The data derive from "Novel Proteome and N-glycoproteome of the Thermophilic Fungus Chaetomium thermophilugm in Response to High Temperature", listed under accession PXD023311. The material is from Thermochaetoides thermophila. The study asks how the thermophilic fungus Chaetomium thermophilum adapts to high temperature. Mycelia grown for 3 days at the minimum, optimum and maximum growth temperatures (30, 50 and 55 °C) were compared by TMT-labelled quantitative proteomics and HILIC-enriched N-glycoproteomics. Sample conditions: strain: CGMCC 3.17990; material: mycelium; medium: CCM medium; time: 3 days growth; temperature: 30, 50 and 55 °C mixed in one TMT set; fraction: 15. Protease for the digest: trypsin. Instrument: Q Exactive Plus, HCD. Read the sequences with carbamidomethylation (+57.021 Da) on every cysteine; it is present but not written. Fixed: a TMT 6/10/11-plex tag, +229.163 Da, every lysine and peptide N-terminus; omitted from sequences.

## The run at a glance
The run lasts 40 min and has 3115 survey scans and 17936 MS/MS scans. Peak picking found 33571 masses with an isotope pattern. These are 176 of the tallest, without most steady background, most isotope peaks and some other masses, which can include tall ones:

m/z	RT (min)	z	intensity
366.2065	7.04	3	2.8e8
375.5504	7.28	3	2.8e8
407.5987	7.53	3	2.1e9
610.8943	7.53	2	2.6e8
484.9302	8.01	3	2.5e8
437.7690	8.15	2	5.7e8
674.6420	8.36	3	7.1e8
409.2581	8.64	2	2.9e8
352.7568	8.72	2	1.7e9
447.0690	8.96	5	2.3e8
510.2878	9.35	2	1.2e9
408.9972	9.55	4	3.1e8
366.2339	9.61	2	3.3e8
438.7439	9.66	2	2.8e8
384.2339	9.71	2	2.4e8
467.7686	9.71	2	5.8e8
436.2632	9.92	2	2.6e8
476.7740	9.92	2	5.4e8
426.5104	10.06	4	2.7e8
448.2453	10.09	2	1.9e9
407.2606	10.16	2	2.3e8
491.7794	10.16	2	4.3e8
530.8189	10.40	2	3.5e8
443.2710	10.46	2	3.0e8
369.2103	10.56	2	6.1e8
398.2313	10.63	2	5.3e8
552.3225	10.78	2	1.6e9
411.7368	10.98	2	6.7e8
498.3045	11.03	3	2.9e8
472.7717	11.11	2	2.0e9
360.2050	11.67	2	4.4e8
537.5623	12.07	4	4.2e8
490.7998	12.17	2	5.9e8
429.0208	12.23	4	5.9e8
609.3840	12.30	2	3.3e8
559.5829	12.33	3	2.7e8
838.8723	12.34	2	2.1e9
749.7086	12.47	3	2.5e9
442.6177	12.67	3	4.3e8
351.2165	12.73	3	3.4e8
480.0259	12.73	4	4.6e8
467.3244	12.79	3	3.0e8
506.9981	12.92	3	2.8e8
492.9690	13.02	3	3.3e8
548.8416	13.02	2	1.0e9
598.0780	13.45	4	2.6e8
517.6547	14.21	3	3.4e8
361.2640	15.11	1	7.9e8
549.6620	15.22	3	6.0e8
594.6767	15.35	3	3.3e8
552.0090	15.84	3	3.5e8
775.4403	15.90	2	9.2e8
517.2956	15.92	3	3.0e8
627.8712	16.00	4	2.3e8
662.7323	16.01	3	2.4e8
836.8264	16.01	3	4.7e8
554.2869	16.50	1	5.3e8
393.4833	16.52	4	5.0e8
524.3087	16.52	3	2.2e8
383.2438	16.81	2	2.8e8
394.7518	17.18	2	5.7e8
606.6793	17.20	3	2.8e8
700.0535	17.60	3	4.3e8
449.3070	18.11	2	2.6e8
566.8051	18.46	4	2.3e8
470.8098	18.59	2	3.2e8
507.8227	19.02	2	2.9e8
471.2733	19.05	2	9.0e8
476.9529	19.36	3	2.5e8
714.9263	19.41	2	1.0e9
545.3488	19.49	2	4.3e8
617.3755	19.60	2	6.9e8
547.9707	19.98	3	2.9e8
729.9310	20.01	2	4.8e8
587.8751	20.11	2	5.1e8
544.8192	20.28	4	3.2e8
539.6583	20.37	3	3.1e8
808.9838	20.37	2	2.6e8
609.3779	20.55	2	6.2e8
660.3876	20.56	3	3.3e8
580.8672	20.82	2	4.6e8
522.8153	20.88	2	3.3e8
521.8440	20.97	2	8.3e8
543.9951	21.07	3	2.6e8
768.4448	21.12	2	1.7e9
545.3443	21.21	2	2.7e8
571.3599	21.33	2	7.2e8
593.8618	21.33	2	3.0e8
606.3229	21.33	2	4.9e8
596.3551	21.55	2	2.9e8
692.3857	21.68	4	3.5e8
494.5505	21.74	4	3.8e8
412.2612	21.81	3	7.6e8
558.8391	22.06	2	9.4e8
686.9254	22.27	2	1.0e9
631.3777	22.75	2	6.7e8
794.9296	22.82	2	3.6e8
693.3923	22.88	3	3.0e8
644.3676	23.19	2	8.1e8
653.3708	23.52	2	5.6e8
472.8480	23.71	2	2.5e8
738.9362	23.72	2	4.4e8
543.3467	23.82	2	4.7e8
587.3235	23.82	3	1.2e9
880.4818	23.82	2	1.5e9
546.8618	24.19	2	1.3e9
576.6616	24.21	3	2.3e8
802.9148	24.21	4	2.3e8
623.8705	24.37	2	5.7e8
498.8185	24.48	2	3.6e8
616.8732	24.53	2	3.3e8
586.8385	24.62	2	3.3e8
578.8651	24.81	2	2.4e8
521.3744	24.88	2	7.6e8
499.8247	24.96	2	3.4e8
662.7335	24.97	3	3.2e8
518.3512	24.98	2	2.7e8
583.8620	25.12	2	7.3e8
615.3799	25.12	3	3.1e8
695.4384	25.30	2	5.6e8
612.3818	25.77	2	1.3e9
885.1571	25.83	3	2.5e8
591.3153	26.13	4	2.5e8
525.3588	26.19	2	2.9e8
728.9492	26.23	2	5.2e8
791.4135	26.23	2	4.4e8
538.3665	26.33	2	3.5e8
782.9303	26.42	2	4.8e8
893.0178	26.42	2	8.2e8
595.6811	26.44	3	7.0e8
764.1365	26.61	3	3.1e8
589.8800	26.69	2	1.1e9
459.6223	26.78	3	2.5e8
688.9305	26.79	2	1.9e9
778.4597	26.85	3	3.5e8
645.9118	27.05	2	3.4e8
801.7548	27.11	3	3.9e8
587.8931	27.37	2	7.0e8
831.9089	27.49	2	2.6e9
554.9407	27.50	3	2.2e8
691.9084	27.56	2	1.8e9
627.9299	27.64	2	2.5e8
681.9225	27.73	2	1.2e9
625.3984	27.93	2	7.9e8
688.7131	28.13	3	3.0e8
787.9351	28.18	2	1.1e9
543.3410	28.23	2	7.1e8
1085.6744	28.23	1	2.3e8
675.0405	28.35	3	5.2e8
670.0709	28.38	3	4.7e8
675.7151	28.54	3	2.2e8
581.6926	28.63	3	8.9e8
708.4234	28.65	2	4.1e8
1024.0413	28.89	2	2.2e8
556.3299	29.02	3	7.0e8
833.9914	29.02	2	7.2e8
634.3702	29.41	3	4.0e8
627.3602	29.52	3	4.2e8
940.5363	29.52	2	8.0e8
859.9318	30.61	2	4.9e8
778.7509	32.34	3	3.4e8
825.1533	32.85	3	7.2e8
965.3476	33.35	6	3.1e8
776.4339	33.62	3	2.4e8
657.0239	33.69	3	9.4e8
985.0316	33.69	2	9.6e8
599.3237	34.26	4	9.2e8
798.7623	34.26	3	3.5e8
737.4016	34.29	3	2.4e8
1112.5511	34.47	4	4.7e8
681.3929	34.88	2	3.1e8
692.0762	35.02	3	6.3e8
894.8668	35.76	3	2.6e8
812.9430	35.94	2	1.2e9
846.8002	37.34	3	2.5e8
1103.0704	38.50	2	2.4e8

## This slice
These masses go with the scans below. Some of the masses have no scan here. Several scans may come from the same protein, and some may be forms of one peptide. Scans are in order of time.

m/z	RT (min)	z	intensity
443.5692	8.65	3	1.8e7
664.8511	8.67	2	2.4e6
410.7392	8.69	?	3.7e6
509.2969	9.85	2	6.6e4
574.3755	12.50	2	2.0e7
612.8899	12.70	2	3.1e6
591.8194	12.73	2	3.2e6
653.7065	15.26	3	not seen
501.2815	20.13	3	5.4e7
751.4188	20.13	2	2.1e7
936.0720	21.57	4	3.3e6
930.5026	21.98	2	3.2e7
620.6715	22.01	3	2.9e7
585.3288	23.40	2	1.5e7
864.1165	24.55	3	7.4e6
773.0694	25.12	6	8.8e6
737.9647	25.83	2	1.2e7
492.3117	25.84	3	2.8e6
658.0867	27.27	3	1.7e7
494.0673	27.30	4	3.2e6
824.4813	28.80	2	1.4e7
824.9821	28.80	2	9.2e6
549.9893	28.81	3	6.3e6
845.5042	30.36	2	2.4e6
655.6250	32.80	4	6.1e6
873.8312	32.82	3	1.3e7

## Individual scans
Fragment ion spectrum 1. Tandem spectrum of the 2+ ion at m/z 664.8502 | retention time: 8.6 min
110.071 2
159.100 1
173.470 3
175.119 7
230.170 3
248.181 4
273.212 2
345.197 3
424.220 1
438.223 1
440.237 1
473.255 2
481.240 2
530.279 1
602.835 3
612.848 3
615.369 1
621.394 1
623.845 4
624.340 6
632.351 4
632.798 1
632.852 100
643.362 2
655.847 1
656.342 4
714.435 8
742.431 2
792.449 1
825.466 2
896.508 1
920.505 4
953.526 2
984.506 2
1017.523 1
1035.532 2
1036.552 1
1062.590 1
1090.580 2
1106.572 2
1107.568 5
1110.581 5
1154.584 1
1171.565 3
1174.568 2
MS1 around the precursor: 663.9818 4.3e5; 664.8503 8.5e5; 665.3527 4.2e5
Assignments:
175.119,y1
440.237,y4
984.506,y9
345.197,b1
473.255,b2
530.279,b3
643.362,b4
742.431,b5
1017.523,b8
1154.584,b9
792.449,y8-CH4SO
920.505,y9-CH4SO
825.466,b6-CH4SO
896.508,b7-CH4SO
953.526,b8-CH4SO
1090.580,b9-CH4SO
615.369,a4
714.435,a5
632.852,parent-CH4SO++
655.847,parent-H2O++
656.342,parent-NH3++
110.071,Imm-H
230.170,intact tag
Sequences that fit:
- DQGLVM(+15.99)AGHR	good, 90%
From: Translocon Sec61/SecY plug domain-containing protein (CTHT_0069570, G0SHC8, Chaetomium thermophilum)

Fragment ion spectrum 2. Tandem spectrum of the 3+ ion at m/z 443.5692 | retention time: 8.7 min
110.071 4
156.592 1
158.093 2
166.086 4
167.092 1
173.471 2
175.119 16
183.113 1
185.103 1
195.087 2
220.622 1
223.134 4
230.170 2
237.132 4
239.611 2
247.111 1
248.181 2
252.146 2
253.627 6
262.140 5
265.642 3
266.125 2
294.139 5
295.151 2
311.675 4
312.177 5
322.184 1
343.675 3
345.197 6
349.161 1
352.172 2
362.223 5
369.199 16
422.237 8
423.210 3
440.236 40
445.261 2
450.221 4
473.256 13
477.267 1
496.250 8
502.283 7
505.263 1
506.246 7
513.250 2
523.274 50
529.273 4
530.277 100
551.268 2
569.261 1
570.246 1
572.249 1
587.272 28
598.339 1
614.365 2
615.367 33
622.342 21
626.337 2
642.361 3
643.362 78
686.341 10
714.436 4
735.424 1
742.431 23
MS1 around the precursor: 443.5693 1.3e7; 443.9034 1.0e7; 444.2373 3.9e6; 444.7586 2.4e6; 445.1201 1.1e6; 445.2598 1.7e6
Same neutral mass as scan 1, at another charge and at about the same time. Shared peaks include scan 1's b1, b2, b3, b4, b5, y1 and y4.
Assignments:
175.119,y1
312.177,y2
156.592,y2++
369.199,y3
185.103,y3++
440.236,y4
220.622,y4++
587.272,y5
294.139,y5++
686.341,y6
343.675,y6++
345.197,b1
473.256,b2
530.277,b3
643.362,b4
742.431,b5
158.093,y1-NH3
295.151,y2-NH3
352.172,y3-NH3
423.210,y4-NH3
523.274,y5-CH4SO
570.246,y5-NH3
262.140,y5-CH4SO++
622.342,y6-CH4SO
311.675,y6-CH4SO++
735.424,y7-CH4SO
513.250,b3-NH3
626.337,b4-NH3
445.261,a2
502.283,a3
615.367,a4
714.436,a5
422.237,parent-CH4SO+++
167.092,internal GH-CO
195.087,internal GH
247.111,internal VM(+15.99)
266.125,internal AGH
110.071,Imm-H
230.170,intact tag
Sequences that fit:
- DQGLVM(+15.99)AGHR	firm, 99%
From: Translocon Sec61/SecY plug domain-containing protein (CTHT_0069570, G0SHC8, Chaetomium thermophilum)

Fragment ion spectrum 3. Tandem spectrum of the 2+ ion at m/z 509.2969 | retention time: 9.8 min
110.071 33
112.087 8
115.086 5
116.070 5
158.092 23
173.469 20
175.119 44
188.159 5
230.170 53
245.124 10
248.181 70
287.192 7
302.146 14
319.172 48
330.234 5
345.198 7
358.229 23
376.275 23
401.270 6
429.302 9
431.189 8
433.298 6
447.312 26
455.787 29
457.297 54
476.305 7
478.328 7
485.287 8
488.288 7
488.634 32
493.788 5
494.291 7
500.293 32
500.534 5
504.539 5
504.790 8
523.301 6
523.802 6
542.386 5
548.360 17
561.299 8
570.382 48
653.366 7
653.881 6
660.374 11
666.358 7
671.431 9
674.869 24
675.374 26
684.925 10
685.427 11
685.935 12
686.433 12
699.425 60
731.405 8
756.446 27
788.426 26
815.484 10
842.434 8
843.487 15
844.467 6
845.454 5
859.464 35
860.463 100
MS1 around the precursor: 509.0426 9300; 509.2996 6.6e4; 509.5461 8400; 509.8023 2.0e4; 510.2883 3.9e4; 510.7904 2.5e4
Assignments:
175.119,y1
319.172,y3
561.299,y5
660.374,y6
731.405,y7
287.192,b1
358.229,b2
457.297,b3
570.382,b4
699.425,b5
756.446,b6
158.092,y1-NH3
245.124,y2-NH3
302.146,y3-NH3
431.189,y4-NH3
330.234,a2
429.302,a3
542.386,a4
671.431,a5
500.293,parent-H2O++
112.087,Imm-R-NH3
230.170,intact tag
Sequences that fit:
- GAVIEGSR	firm, 99%
From: Chitobiosyldiphosphodolichol beta-mannosyltransferase (CTHT_0035300, G0S6R2, Chaetomium thermophilum)

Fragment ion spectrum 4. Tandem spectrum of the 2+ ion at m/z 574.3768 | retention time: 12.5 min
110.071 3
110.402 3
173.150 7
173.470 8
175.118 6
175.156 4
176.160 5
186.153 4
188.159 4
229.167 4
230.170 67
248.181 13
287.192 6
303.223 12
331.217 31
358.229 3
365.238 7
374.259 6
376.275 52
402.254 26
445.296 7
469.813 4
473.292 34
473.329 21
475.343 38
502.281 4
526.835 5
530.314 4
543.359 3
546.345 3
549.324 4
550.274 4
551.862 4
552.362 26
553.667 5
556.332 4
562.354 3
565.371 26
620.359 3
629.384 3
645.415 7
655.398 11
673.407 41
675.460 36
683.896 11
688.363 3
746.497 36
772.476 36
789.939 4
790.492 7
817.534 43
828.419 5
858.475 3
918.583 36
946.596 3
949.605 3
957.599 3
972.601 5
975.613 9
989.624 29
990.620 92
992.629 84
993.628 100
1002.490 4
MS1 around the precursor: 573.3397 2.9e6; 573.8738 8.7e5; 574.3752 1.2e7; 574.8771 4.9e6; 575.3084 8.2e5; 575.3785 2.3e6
Assignments:
376.275,y1
475.343,y2
675.460,y4
746.497,y5
817.534,y6
331.217,b1
402.254,b2
473.292,b3
673.407,b5
772.476,b6
365.238,y5-NH3++
556.332,b4-H2O
655.398,b5-H2O
303.223,a1
374.259,a2
445.296,a3
645.415,a5
565.371,parent-H2O++
230.170,intact tag
Sequences that fit:
- TAATVVK	firm, 99%
From: Mitochondrial import inner membrane translocase subunit TIM44 (CTHT_0056450, G0SC98, Chaetomium thermophilum)

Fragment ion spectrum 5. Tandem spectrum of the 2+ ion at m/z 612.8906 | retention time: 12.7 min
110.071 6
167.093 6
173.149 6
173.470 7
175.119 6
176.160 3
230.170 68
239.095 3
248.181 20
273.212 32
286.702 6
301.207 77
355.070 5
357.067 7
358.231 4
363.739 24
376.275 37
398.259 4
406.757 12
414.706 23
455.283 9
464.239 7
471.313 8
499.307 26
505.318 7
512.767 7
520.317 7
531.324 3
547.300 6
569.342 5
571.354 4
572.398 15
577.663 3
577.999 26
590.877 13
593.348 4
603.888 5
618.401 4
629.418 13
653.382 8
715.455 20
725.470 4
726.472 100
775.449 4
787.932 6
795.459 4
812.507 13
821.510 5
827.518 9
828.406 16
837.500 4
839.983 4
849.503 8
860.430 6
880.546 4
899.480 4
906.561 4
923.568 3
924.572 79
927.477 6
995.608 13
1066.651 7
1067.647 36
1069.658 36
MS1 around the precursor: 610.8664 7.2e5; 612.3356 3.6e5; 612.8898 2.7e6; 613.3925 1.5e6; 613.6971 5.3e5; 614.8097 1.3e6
Assignments:
376.275,y1
572.398,y3
629.418,y4
726.472,y5
363.739,y5++
827.518,y6
924.572,y7
301.207,b1
398.259,b2
499.307,b3
653.382,b5
849.503,b7
906.561,y7-H2O
273.212,a1
471.313,a3
821.510,a7
603.888,parent-H2O++
230.170,intact tag
Sequences that fit:
- APTPGPVK	firm, 99%
From: Exocyst complex component Sec8 (CTHT_0061930, G0SE01, Chaetomium thermophilum)

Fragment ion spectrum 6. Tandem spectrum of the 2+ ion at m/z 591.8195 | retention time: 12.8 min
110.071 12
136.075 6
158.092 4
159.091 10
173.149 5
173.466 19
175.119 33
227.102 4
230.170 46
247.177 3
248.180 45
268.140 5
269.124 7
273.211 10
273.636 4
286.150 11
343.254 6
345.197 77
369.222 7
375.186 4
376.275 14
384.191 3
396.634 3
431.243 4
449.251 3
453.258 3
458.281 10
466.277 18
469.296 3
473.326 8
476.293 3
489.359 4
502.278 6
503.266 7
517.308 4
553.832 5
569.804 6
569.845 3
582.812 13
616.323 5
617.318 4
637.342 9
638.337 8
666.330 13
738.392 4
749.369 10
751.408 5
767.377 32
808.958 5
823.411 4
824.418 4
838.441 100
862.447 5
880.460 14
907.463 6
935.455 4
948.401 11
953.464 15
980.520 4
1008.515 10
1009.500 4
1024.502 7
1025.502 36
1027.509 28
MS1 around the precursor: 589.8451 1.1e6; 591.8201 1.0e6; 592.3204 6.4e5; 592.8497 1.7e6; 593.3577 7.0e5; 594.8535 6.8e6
Assignments:
175.119,y1
517.308,y4
751.408,y6
838.441,y7
345.197,b1
503.266,b3
666.330,b4
767.377,b5
880.460,b6
1008.515,b7
158.092,y1-NH3
286.150,y2-NH3
749.369,b5-H2O
862.447,b6-H2O
638.337,a4
980.520,a7
582.812,parent-H2O++
136.075,Imm-Y
230.170,intact tag
Sequences that fit:
- N(+0.98)SAYTLQR	firm, 99%
From: ubiquitinyl hydrolase 1 (CTHT_0061210, G0SF90, Chaetomium thermophilum)

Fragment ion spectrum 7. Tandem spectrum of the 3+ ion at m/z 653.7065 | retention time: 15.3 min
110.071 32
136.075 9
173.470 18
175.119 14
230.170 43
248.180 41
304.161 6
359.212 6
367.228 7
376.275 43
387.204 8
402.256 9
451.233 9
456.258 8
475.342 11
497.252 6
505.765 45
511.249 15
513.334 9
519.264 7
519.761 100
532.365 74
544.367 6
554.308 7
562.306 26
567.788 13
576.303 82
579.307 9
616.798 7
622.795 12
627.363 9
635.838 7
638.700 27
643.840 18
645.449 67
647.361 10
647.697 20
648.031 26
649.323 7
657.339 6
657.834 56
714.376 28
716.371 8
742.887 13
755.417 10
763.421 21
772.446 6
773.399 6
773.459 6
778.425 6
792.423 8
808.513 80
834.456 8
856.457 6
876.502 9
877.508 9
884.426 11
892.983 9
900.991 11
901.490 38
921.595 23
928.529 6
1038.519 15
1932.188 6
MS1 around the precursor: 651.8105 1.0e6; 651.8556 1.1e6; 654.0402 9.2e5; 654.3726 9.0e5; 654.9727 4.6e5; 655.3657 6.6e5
Assignments:
376.275,y1
475.342,y2
532.365,y3
645.449,y4
808.513,y5
921.595,y6
359.212,b1
773.399,b4
387.204,b4++
451.233,b5++
1038.519,b6
519.761,b6++
576.303,b7++
657.834,b8++
714.376,b9++
742.887,b10++
792.423,b11++
884.426,b5-NH3
511.249,b6-NH3++
567.788,b7-NH3++
649.323,b8-NH3++
647.697,parent-H2O+++
648.031,parent-NH3+++
110.071,Imm-H
136.075,Imm-Y
230.170,intact tag
Sequences that fit:
- EREEQHLYLGVK	firm, 99%
From: ubiquitinyl hydrolase 1 (CTHT_0061210, G0SF90, Chaetomium thermophilum)

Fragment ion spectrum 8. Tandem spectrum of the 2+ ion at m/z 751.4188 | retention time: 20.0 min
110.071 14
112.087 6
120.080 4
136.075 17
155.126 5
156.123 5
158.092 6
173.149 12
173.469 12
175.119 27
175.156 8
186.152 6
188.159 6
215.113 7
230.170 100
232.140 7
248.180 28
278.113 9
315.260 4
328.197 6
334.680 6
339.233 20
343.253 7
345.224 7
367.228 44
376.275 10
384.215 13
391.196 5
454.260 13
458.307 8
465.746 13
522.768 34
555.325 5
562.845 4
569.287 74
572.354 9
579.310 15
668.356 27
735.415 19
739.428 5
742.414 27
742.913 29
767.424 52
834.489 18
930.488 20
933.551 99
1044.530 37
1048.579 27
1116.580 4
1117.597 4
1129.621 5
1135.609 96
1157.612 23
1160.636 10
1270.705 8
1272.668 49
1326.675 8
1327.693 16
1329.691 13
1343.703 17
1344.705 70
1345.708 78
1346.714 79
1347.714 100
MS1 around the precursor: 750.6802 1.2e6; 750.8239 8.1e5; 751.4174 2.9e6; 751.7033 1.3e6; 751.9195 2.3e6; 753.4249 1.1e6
Assignments:
175.119,y1
232.140,y2
345.224,y3
458.307,y4
572.354,y5
735.415,y6
834.489,y7
933.551,y8
1048.579,y9
1135.609,y10
367.228,b1
454.260,b2
569.287,b3
668.356,b4
767.424,b5
384.215,b5++
930.488,b6
465.746,b6++
1044.530,b7
522.768,b7++
1157.612,b8
579.310,b8++
1270.705,b9
158.092,y1-NH3
215.113,y2-NH3
328.197,y3-NH3
555.325,y5-NH3
1117.597,y10-H2O
339.233,a1
739.428,a5
1129.621,a8
742.414,parent-H2O++
278.113,internal YN
391.196,internal YNL
110.071,Imm-H
112.087,Imm-R-NH3
136.075,Imm-Y
230.170,intact tag
742.913,parent-H2O++ isotope
Sequences that fit:
- HSDVVYNLIGR	firm, 99%
From: NADH dehydrogenase (Ubiquinone)-like protein (CTHT_0048740, G0SB35, Chaetomium thermophilum)

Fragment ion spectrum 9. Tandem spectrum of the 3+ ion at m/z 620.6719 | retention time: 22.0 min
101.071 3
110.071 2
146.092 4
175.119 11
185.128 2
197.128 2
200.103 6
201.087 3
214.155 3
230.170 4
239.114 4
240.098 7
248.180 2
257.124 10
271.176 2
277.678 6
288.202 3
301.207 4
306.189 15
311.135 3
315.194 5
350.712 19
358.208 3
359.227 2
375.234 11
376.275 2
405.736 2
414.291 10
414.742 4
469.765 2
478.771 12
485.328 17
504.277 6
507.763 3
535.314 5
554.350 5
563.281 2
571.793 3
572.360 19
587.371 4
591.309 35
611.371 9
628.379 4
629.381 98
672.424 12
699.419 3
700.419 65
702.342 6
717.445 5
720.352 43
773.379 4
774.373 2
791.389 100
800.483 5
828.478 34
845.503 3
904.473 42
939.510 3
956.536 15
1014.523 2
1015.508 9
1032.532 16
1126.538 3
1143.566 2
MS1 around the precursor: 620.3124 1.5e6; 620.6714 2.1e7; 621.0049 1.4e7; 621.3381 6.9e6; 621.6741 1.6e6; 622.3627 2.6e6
Assignments:
175.119,y1
288.202,y2
375.234,y3
504.277,y4
591.309,y5
720.352,y6
791.389,y7
904.473,y8
1032.532,y9
301.207,b1
414.291,b2
485.328,b3
572.360,b4
629.381,b5
700.419,b6
828.478,b7
956.536,b8
271.176,y2-NH3
358.208,y3-NH3
702.342,y6-H2O
773.379,y7-H2O
1014.523,y9-H2O
1015.508,y9-NH3
507.763,y9-H2O++
1143.566,y10-NH3
571.793,y10-H2O++
554.350,b4-H2O
611.371,b5-H2O
939.510,b8-NH3
672.424,a6
800.483,a7
185.128,internal LA
200.103,internal AQ
201.087,internal AE
257.124,internal QQ
101.071,Imm-Q
230.170,intact tag
Sequences that fit:
- ALASGAQQLAESESIR	firm, 99%
From: Mitochondrial import inner membrane translocase subunit TIM44 (CTHT_0056450, G0SC98, Chaetomium thermophilum)

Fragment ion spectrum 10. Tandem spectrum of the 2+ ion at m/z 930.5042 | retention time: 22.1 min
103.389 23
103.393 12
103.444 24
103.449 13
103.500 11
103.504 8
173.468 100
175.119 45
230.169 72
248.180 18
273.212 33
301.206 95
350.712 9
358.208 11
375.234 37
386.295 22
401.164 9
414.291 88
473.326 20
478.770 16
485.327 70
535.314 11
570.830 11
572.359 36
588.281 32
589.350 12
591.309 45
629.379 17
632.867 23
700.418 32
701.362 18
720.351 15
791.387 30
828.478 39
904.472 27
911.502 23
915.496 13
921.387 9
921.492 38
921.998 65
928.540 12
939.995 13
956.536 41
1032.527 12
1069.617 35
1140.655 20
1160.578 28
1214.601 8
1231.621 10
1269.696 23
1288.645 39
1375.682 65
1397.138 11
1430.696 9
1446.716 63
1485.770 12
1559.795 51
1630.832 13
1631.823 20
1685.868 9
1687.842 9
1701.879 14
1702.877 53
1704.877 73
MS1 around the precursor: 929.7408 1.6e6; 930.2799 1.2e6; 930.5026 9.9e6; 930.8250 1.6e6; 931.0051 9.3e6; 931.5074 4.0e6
The same neutral mass as scan 9, at another charge and at about the same time. Recurring here: scan 9's b8, y1, y3, y5, y6, y7, y8 and y9.
Assignments:
175.119,y1
375.234,y3
591.309,y5
720.351,y6
791.387,y7
904.472,y8
1032.527,y9
1160.578,y10
1231.621,y11
1288.645,y12
1375.682,y13
1446.716,y14
1559.795,y15
301.206,b1
414.291,b2
485.327,b3
572.359,b4
629.379,b5
700.418,b6
828.478,b7
956.536,b8
1069.617,b9
1140.655,b10
1269.696,b11
1485.770,b13
358.208,y3-NH3
1214.601,y11-NH3
273.212,a1
386.295,a2
928.540,a8
921.492,parent-H2O++
921.998,parent-NH3++
230.169,intact tag
Sequences that fit:
- ALASGAQQLAESESIR	firm, 99%
From: Mitochondrial import inner membrane translocase subunit TIM44 (CTHT_0056450, G0SC98, Chaetomium thermophilum)

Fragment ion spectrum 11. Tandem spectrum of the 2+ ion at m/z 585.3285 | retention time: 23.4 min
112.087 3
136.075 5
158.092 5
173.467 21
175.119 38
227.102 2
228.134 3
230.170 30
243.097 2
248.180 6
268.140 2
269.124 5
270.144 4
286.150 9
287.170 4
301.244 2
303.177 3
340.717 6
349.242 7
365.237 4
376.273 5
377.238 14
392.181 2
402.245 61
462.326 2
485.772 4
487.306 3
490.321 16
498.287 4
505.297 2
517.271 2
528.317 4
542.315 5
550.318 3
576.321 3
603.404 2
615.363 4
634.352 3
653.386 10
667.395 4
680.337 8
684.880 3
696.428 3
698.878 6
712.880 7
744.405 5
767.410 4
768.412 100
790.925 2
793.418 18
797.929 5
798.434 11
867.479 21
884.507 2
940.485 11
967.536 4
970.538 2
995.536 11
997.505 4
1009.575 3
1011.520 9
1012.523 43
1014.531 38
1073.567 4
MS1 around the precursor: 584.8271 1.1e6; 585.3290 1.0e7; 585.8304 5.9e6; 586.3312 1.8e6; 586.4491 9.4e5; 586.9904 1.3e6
Assignments:
175.119,y1
303.177,y2
402.245,y3
517.271,y4
680.337,y5
793.418,y6
377.238,b1
490.321,b2
653.386,b3
768.412,b4
867.479,b5
995.536,b6
158.092,y1-NH3
286.150,y2-NH3
349.242,a1
462.326,a2
967.536,a6
576.321,parent-H2O++
228.134,internal VQ
392.181,internal LYD
112.087,Imm-R-NH3
136.075,Imm-Y
230.170,intact tag
Sequences that fit:
- FLYDVQR	firm, 99%
From: ubiquitinyl hydrolase 1 (CTHT_0061210, G0SF90, Chaetomium thermophilum)

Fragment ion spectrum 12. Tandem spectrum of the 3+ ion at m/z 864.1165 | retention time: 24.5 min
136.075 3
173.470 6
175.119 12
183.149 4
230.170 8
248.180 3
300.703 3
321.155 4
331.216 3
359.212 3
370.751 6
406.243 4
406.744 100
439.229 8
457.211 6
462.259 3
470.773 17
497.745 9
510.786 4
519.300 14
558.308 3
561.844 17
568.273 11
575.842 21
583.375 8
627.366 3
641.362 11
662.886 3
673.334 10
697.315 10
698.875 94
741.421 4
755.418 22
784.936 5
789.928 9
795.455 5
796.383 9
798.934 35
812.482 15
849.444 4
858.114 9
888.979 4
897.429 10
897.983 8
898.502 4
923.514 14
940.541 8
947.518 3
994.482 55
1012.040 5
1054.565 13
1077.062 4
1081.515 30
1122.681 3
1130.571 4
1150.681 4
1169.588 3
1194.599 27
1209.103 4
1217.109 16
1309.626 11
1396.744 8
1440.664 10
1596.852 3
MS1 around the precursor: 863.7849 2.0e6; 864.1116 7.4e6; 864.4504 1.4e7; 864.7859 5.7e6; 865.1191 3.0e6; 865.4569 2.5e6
Assignments:
175.119,y1
439.229,y3
568.273,y4
697.315,y5
796.383,y6
897.429,y7
994.482,y8
497.745,y8++
1081.515,y9
1194.599,y10
1309.626,y11
1440.664,y12
1130.571,y19++
331.216,b1
300.703,b3++
812.482,b5
406.744,b5++
940.541,b6
470.773,b6++
519.300,b7++
1150.681,b8
575.842,b8++
641.362,b9++
1396.744,b10
698.875,b10++
755.418,b11++
1596.852,b12
798.934,b12++
897.983,b14++
947.518,b15++
1012.040,b16++
321.155,y2-NH3
583.375,b3-NH3
795.455,b5-NH3
923.514,b6-NH3
462.259,b6-NH3++
510.786,b7-NH3++
789.928,b12-H2O++
888.979,b14-H2O++
1122.681,a8
858.114,parent-H2O+++
457.211,internal PIMD
136.075,Imm-Y
230.170,intact tag
Sequences that fit:
- TIRPDQPIMDLSPTVEETYR	firm, 99%
From: ubiquitinyl hydrolase 1 (CTHT_0061210, G0SF90, Chaetomium thermophilum)

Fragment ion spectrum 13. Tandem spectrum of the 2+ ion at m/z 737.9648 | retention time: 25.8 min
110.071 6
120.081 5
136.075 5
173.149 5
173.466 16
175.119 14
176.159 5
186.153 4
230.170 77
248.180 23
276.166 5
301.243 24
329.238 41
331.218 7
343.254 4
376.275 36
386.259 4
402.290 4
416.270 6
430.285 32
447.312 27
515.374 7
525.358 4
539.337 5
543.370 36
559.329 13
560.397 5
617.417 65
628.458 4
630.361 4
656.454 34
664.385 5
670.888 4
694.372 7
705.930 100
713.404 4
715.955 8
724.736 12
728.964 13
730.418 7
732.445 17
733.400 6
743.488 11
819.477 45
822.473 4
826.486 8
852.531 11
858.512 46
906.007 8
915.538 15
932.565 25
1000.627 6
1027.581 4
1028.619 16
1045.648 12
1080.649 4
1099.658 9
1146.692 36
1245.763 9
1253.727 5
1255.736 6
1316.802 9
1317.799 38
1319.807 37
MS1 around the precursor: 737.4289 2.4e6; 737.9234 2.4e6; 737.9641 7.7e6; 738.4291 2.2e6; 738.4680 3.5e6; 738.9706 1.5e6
Assignments:
376.275,y1
447.312,y2
560.397,y3
617.417,y4
732.445,y5
819.477,y6
932.565,y7
1045.648,y8
1146.692,y9
329.238,b1
430.285,b2
543.370,b3
656.454,b4
743.488,b5
858.512,b6
915.538,b7
1028.619,b8
1099.658,b9
525.358,b3-H2O
301.243,a1
402.290,a2
515.374,a3
628.458,a4
1000.627,a8
728.964,parent-H2O++
230.170,intact tag
Sequences that fit:
- VTLLSDGIAK	firm, 99%
From: ubiquitinyl hydrolase 1 (CTHT_0061210, G0SF90, Chaetomium thermophilum)

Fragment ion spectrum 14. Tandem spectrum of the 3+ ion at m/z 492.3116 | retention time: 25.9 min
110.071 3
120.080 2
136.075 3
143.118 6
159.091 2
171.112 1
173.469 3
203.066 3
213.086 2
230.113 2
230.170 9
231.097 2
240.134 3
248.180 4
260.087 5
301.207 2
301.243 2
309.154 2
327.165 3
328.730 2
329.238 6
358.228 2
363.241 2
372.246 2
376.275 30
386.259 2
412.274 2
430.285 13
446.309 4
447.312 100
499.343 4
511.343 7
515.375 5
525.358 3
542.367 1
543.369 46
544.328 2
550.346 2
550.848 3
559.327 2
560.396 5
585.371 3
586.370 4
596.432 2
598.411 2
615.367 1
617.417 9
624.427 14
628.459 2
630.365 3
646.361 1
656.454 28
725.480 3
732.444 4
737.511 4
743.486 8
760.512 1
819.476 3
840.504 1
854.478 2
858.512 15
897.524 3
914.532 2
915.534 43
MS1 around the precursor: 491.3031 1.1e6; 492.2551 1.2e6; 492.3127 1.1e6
Same neutral mass as scan 13, at another charge and at about the same time. Shared peaks include that scan's b6, b7, y1, y2, y3, y4, y5 and y6.
Assignments:
376.275,y1
447.312,y2
560.396,y3
617.417,y4
732.444,y5
819.476,y6
329.238,b1
430.285,b2
543.369,b3
656.454,b4
743.486,b5
858.512,b6
915.534,b7
412.274,b2-H2O
525.358,b3-H2O
725.480,b5-H2O
840.504,b6-H2O
897.524,b7-H2O
301.243,a1
515.375,a3
628.459,a4
143.118,internal GI-CO
171.112,internal GI
203.066,internal SD
260.087,internal SDG
230.170,intact tag
Sequences that fit:
- VTLLSDGIAK	firm, 99%
From: ubiquitinyl hydrolase 1 (CTHT_0061210, G0SF90, Chaetomium thermophilum)

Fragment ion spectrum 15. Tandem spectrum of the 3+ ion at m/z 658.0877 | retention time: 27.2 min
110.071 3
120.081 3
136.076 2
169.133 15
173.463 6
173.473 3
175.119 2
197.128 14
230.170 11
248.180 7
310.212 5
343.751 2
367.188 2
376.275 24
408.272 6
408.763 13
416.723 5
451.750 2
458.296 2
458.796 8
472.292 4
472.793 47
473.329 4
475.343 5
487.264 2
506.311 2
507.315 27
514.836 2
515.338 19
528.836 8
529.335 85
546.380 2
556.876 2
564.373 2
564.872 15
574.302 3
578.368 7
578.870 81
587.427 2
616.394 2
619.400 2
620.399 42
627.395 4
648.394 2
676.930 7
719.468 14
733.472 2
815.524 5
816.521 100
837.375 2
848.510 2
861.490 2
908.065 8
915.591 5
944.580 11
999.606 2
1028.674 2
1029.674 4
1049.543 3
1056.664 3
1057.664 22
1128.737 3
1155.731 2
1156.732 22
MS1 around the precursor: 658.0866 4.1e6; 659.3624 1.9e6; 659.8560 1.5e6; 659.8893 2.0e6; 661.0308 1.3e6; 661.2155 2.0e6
Assignments:
376.275,y1
507.315,y2
620.399,y3
719.468,y4
816.521,y5
408.763,y5++
915.591,y6
458.296,y6++
1028.674,y7
514.836,y7++
587.427,b1
343.751,b2++
408.272,b3++
944.580,b4
472.793,b4++
1057.664,b5
529.335,b5++
1156.732,b6
578.870,b6++
627.395,b7++
676.930,b8++
733.472,b9++
1029.674,a5
1128.737,a6
169.133,internal VP-CO
197.128,internal VP
310.212,internal LVP
230.170,intact tag
Sequences that fit:
- KVEELVPVIMK	firm, 99%
From: ubiquitinyl hydrolase 1 (CTHT_0061210, G0SF90, Chaetomium thermophilum)

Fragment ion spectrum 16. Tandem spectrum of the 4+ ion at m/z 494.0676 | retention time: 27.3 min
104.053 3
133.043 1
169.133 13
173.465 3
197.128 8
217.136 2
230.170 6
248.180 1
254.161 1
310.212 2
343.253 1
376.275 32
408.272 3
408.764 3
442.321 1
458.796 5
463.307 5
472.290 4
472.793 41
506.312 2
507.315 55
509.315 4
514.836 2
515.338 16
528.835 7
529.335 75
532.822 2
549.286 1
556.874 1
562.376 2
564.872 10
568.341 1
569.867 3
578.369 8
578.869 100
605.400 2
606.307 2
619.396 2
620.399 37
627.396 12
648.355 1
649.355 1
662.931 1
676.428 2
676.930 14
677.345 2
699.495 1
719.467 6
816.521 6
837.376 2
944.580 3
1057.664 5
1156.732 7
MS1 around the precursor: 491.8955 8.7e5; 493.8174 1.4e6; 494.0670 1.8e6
Assignments:
376.275,y1
507.315,y2
254.161,y2++
620.399,y3
719.467,y4
816.521,y5
408.764,y5++
514.836,y7++
408.272,b3++
944.580,b4
472.793,b4++
1057.664,b5
529.335,b5++
1156.732,b6
578.869,b6++
627.396,b7++
676.930,b8++
569.867,b6-H2O++
169.133,internal VP-CO
197.128,internal VP
310.212,internal LVP
104.053,Imm-M
230.170,intact tag
515.338,y7++ isotope
Sequences that fit:
- KVEELVPVIMK with an M+1 precursor	firm, 99%
From: ubiquitinyl hydrolase 1 (CTHT_0061210, G0SF90, Chaetomium thermophilum)

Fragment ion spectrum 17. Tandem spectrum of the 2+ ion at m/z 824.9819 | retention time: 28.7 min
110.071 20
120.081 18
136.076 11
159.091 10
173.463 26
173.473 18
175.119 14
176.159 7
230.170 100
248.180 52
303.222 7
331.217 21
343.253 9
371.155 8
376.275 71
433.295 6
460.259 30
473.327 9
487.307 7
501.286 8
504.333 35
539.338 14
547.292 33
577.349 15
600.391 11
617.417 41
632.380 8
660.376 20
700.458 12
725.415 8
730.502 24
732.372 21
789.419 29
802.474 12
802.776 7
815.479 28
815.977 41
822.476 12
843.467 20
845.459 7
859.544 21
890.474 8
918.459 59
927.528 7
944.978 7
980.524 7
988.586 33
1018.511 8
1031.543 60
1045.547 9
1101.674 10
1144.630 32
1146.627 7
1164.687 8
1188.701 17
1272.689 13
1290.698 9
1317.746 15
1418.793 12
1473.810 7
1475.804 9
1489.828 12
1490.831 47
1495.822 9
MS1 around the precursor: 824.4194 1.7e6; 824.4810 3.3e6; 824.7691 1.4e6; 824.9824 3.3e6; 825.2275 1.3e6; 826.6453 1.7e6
Assignments:
376.275,y1
504.333,y2
617.417,y3
730.502,y4
859.544,y5
988.586,y6
1101.674,y7
1188.701,y8
1317.746,y9
331.217,b1
460.259,b2
547.292,b3
660.376,b4
789.419,b5
918.459,b6
1031.543,b7
1144.630,b8
1272.689,b9
487.307,y2-NH3
600.391,y3-NH3
303.222,a1
632.380,a4
815.479,parent-H2O++
230.170,intact tag
815.977,parent-H2O++ isotope
Sequences that fit:
- TESIEEILQK with an M+1 precursor	firm, 99%
From: Putative transcription elongation factor (CTHT_0060860, G0SF55, Chaetomium thermophilum)

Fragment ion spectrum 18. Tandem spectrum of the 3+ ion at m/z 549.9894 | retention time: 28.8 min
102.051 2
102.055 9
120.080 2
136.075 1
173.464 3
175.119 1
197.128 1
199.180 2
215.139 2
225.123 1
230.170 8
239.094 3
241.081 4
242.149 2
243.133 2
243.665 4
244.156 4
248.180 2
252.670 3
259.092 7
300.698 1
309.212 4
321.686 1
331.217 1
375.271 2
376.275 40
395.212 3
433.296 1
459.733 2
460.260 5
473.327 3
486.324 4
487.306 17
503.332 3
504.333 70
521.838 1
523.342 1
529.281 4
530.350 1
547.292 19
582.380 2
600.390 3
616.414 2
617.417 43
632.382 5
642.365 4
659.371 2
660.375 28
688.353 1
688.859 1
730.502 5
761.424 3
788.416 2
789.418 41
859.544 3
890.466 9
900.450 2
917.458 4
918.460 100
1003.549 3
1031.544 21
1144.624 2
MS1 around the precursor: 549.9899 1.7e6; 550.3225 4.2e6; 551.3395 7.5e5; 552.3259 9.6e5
Assignments:
376.275,y1
504.333,y2
252.670,y2++
617.417,y3
309.212,y3++
730.502,y4
859.544,y5
659.371,y9++
331.217,b1
460.260,b2
547.292,b3
660.375,b4
789.418,b5
918.460,b6
1031.544,b7
1144.624,b8
486.324,y2-H2O
487.306,y2-NH3
244.156,y2-NH3++
600.390,y3-NH3
300.698,y3-NH3++
529.281,b3-H2O
642.365,b4-H2O
900.450,b6-H2O
632.382,a4
761.424,a5
890.466,a6
1003.549,a7
215.139,internal IE-CO
225.123,internal IE-H2O
241.081,internal EE-H2O
242.149,internal LQ
243.133,internal IE
259.092,internal EE
102.055,Imm-E
230.170,intact tag
Sequences that fit:
- TESIEEILQK	firm, 99%
From: Putative transcription elongation factor (CTHT_0060860, G0SF55, Chaetomium thermophilum)

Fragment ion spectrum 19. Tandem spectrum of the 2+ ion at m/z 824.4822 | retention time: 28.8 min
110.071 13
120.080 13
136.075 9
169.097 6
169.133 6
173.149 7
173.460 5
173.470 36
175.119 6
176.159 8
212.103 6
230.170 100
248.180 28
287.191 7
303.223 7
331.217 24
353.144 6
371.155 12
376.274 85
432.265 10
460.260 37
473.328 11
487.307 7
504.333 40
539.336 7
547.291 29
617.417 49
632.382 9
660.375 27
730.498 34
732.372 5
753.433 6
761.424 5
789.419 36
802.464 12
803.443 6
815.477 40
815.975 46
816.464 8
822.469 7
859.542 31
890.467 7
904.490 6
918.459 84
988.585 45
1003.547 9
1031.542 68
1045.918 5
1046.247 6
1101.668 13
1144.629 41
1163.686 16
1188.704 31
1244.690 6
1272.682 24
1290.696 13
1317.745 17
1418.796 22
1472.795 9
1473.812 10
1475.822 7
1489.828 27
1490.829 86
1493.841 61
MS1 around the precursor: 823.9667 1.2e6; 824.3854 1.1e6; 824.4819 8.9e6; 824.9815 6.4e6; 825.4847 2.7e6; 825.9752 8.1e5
The same neutral mass as scan 18, in a different charge state and at about the same time. Recurring here: that scan's b6, b7, b8, y1, y2, y3, y4 and y5.
Assignments:
376.274,y1
504.333,y2
617.417,y3
730.498,y4
859.542,y5
988.585,y6
1101.668,y7
1188.704,y8
1317.745,y9
331.217,b1
460.260,b2
547.291,b3
660.375,b4
789.419,b5
918.459,b6
1031.542,b7
1144.629,b8
1272.682,b9
487.307,y2-NH3
303.223,a1
432.265,a2
632.382,a4
761.424,a5
890.467,a6
1003.547,a7
1244.690,a9
815.477,parent-H2O++
230.170,intact tag
815.975,parent-H2O++ isotope
Sequences that fit:
- TESIEEILQK	firm, 99%
From: Putative transcription elongation factor (CTHT_0060860, G0SF55, Chaetomium thermophilum)

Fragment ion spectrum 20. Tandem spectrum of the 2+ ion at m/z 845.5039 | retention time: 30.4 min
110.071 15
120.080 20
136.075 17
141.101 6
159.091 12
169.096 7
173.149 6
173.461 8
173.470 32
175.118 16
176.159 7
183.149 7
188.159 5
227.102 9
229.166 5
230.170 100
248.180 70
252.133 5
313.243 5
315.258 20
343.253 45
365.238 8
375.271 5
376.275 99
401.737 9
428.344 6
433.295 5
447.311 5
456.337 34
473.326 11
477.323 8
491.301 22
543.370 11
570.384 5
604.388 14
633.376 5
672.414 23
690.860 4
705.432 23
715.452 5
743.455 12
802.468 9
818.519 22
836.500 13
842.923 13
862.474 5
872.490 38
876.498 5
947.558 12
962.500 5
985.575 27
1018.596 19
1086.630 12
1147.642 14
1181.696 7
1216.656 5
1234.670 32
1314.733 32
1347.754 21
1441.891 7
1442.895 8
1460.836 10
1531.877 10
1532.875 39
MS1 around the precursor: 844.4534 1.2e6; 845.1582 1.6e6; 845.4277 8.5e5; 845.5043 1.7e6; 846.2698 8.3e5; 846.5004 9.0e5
Assignments:
376.275,y1
491.301,y2
604.388,y3
705.432,y4
818.519,y5
947.558,y6
1018.596,y7
1147.642,y8
1234.670,y9
1347.754,y10
343.253,b1
456.337,b2
543.370,b3
672.414,b4
743.455,b5
872.490,b6
985.575,b7
1086.630,b8
1314.733,b10
1216.656,y9-H2O
1181.696,b9-H2O
315.258,a1
428.344,a2
715.452,a5
836.500,parent-H2O++
230.170,intact tag
Sequences that fit:
- LISEAELTLDK	firm, 99%
From: Glutamate synthase [NADH] (CTHT_0008270, G0S005, Chaetomium thermophilum)

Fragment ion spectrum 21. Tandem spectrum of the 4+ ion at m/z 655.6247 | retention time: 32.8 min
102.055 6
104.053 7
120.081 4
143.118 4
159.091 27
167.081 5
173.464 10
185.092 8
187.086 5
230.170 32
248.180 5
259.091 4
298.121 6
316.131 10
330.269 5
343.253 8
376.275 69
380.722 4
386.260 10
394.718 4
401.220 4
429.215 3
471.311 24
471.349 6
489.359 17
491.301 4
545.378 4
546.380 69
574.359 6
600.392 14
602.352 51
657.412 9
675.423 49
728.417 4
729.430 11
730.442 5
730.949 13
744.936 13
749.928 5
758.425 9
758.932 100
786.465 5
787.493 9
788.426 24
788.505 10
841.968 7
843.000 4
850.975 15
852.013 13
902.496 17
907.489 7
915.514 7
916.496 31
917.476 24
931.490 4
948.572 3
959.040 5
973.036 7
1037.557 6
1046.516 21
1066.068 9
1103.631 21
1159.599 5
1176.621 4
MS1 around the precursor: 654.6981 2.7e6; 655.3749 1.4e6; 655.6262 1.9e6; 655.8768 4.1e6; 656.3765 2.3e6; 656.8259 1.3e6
Assignments:
376.275,y1
489.359,y2
546.380,y3
675.423,y4
788.505,y5
1103.631,y8
730.949,y9++
787.493,y10++
852.013,y11++
343.253,b1
471.311,b2
602.352,b3
788.426,b4
917.476,b5
1046.516,b6
1159.599,b7
758.932,b8++
850.975,b10++
916.496,b11++
973.036,b12++
1037.557,b13++
1066.068,b14++
471.349,y2-H2O
657.412,y4-H2O
843.000,y11-H2O++
749.928,b8-H2O++
841.968,b10-H2O++
907.489,b11-H2O++
574.359,a3
167.081,internal PS-H2O
185.092,internal PS
259.091,internal EE
316.131,internal WE
429.215,internal PSMI
600.392,internal EIK
729.430,internal EEIK
102.055,Imm-E
104.053,Imm-M
159.091,Imm-W
230.170,intact tag
Sequences that fit:
- IQMWEEIKPSMIEGLK	firm, 99%
From: ubiquitinyl hydrolase 1 (CTHT_0061210, G0SF90, Chaetomium thermophilum)

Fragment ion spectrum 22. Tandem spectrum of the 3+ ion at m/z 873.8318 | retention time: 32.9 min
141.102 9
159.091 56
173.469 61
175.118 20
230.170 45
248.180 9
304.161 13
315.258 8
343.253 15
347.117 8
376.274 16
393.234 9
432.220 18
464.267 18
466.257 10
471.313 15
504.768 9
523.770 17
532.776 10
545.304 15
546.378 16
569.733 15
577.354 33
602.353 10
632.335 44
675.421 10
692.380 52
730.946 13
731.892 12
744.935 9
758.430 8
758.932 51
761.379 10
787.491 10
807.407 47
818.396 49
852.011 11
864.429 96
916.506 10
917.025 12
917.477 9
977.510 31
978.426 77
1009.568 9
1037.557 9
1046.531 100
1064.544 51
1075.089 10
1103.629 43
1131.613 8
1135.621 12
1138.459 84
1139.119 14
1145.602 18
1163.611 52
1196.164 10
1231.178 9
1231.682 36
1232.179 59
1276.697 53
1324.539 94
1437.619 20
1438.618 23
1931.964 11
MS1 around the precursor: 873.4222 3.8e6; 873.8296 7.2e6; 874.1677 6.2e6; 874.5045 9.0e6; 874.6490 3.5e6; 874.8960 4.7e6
The same neutral mass as scan 21, at another charge and at about the same time. Recurring here: that scan's b13++, y1, y3, y4, y8, y9++, y10++ and y11++.
Assignments:
376.274,y1
546.378,y3
675.421,y4
1103.629,y8
730.946,y9++
787.491,y10++
852.011,y11++
1009.568,y13++
1075.089,y14++
1139.119,y15++
343.253,b1
471.313,b2
602.353,b3
917.477,b5
758.932,b8++
1037.557,b13++
315.258,a1
159.091,Imm-W
230.170,intact tag
Sequences that fit:
- IQMWEEIKPSMIEGLK	firm, 99%
From: ubiquitinyl hydrolase 1 (CTHT_0061210, G0SF90, Chaetomium thermophilum)

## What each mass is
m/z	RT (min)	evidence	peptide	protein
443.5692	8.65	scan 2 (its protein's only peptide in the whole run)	DQGLVM(+15.99)AGHR	Translocon Sec61/SecY plug domain-containing protein (G0SHC8) (rests on one peptide)
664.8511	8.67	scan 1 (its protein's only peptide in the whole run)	DQGLVM(+15.99)AGHR	Translocon Sec61/SecY plug domain-containing protein (G0SHC8) (rests on one peptide)
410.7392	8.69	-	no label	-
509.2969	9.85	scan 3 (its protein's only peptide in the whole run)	GAVIEGSR	Chitobiosyldiphosphodolichol beta-mannosyltransferase (G0S6R2) (rests on one peptide)
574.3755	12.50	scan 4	TAATVVK	Mitochondrial import inner membrane translocase subunit TIM44 (G0SC98)
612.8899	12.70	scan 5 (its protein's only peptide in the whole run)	APTPGPVK	Exocyst complex component Sec8 (G0SE01) (rests on one peptide)
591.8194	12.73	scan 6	N(+0.98)SAYTLQR	ubiquitinyl hydrolase 1 (G0SF90)
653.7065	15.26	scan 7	EREEQHLYLGVK	ubiquitinyl hydrolase 1 (G0SF90)
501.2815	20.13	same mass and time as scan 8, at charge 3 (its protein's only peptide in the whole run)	HSDVVYNLIGR	NADH dehydrogenase (Ubiquinone)-like protein (G0SB35) (rests on one peptide)
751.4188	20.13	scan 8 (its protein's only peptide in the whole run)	HSDVVYNLIGR	NADH dehydrogenase (Ubiquinone)-like protein (G0SB35) (rests on one peptide)
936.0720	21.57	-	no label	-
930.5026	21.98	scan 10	ALASGAQQLAESESIR	Mitochondrial import inner membrane translocase subunit TIM44 (G0SC98)
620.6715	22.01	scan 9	ALASGAQQLAESESIR	Mitochondrial import inner membrane translocase subunit TIM44 (G0SC98)
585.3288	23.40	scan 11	FLYDVQR	ubiquitinyl hydrolase 1 (G0SF90)
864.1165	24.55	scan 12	TIRPDQPIMDLSPTVEETYR	ubiquitinyl hydrolase 1 (G0SF90)
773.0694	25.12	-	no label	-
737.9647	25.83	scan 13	VTLLSDGIAK	ubiquitinyl hydrolase 1 (G0SF90)
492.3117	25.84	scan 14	VTLLSDGIAK	ubiquitinyl hydrolase 1 (G0SF90)
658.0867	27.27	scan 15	KVEELVPVIMK	ubiquitinyl hydrolase 1 (G0SF90)
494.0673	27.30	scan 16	KVEELVPVIMK with an M+1 precursor	ubiquitinyl hydrolase 1 (G0SF90)
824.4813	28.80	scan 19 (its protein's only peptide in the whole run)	TESIEEILQK	Putative transcription elongation factor (G0SF55) (rests on one peptide)
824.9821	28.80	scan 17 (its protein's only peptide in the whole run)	TESIEEILQK with an M+1 precursor	Putative transcription elongation factor (G0SF55) (rests on one peptide)
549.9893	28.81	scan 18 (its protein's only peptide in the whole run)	TESIEEILQK	Putative transcription elongation factor (G0SF55) (rests on one peptide)
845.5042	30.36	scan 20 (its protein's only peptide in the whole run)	LISEAELTLDK	Glutamate synthase [NADH] (G0S005) (rests on one peptide)
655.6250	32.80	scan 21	IQMWEEIKPSMIEGLK	ubiquitinyl hydrolase 1 (G0SF90)
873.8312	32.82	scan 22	IQMWEEIKPSMIEGLK	ubiquitinyl hydrolase 1 (G0SF90)

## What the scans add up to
- Scans 4, 9 and 10: 2 peptides of Mitochondrial import inner membrane translocase subunit TIM44 (CTHT_0056450, G0SC98, Chaetomium thermophilum). These scans cover residues 165-180 and 196-202 of its 522 residues.
- Scans 6, 7, 11, 12, 13, 14, 15, 16, 21 and 22: 7 peptides of ubiquitinyl hydrolase 1 (CTHT_0061210, G0SF90, Chaetomium thermophilum). These scans cover residues 295-302, 450-456, 611-622, 692-711, 783-793, 807-822 and 999-1008 of its 1195 residues.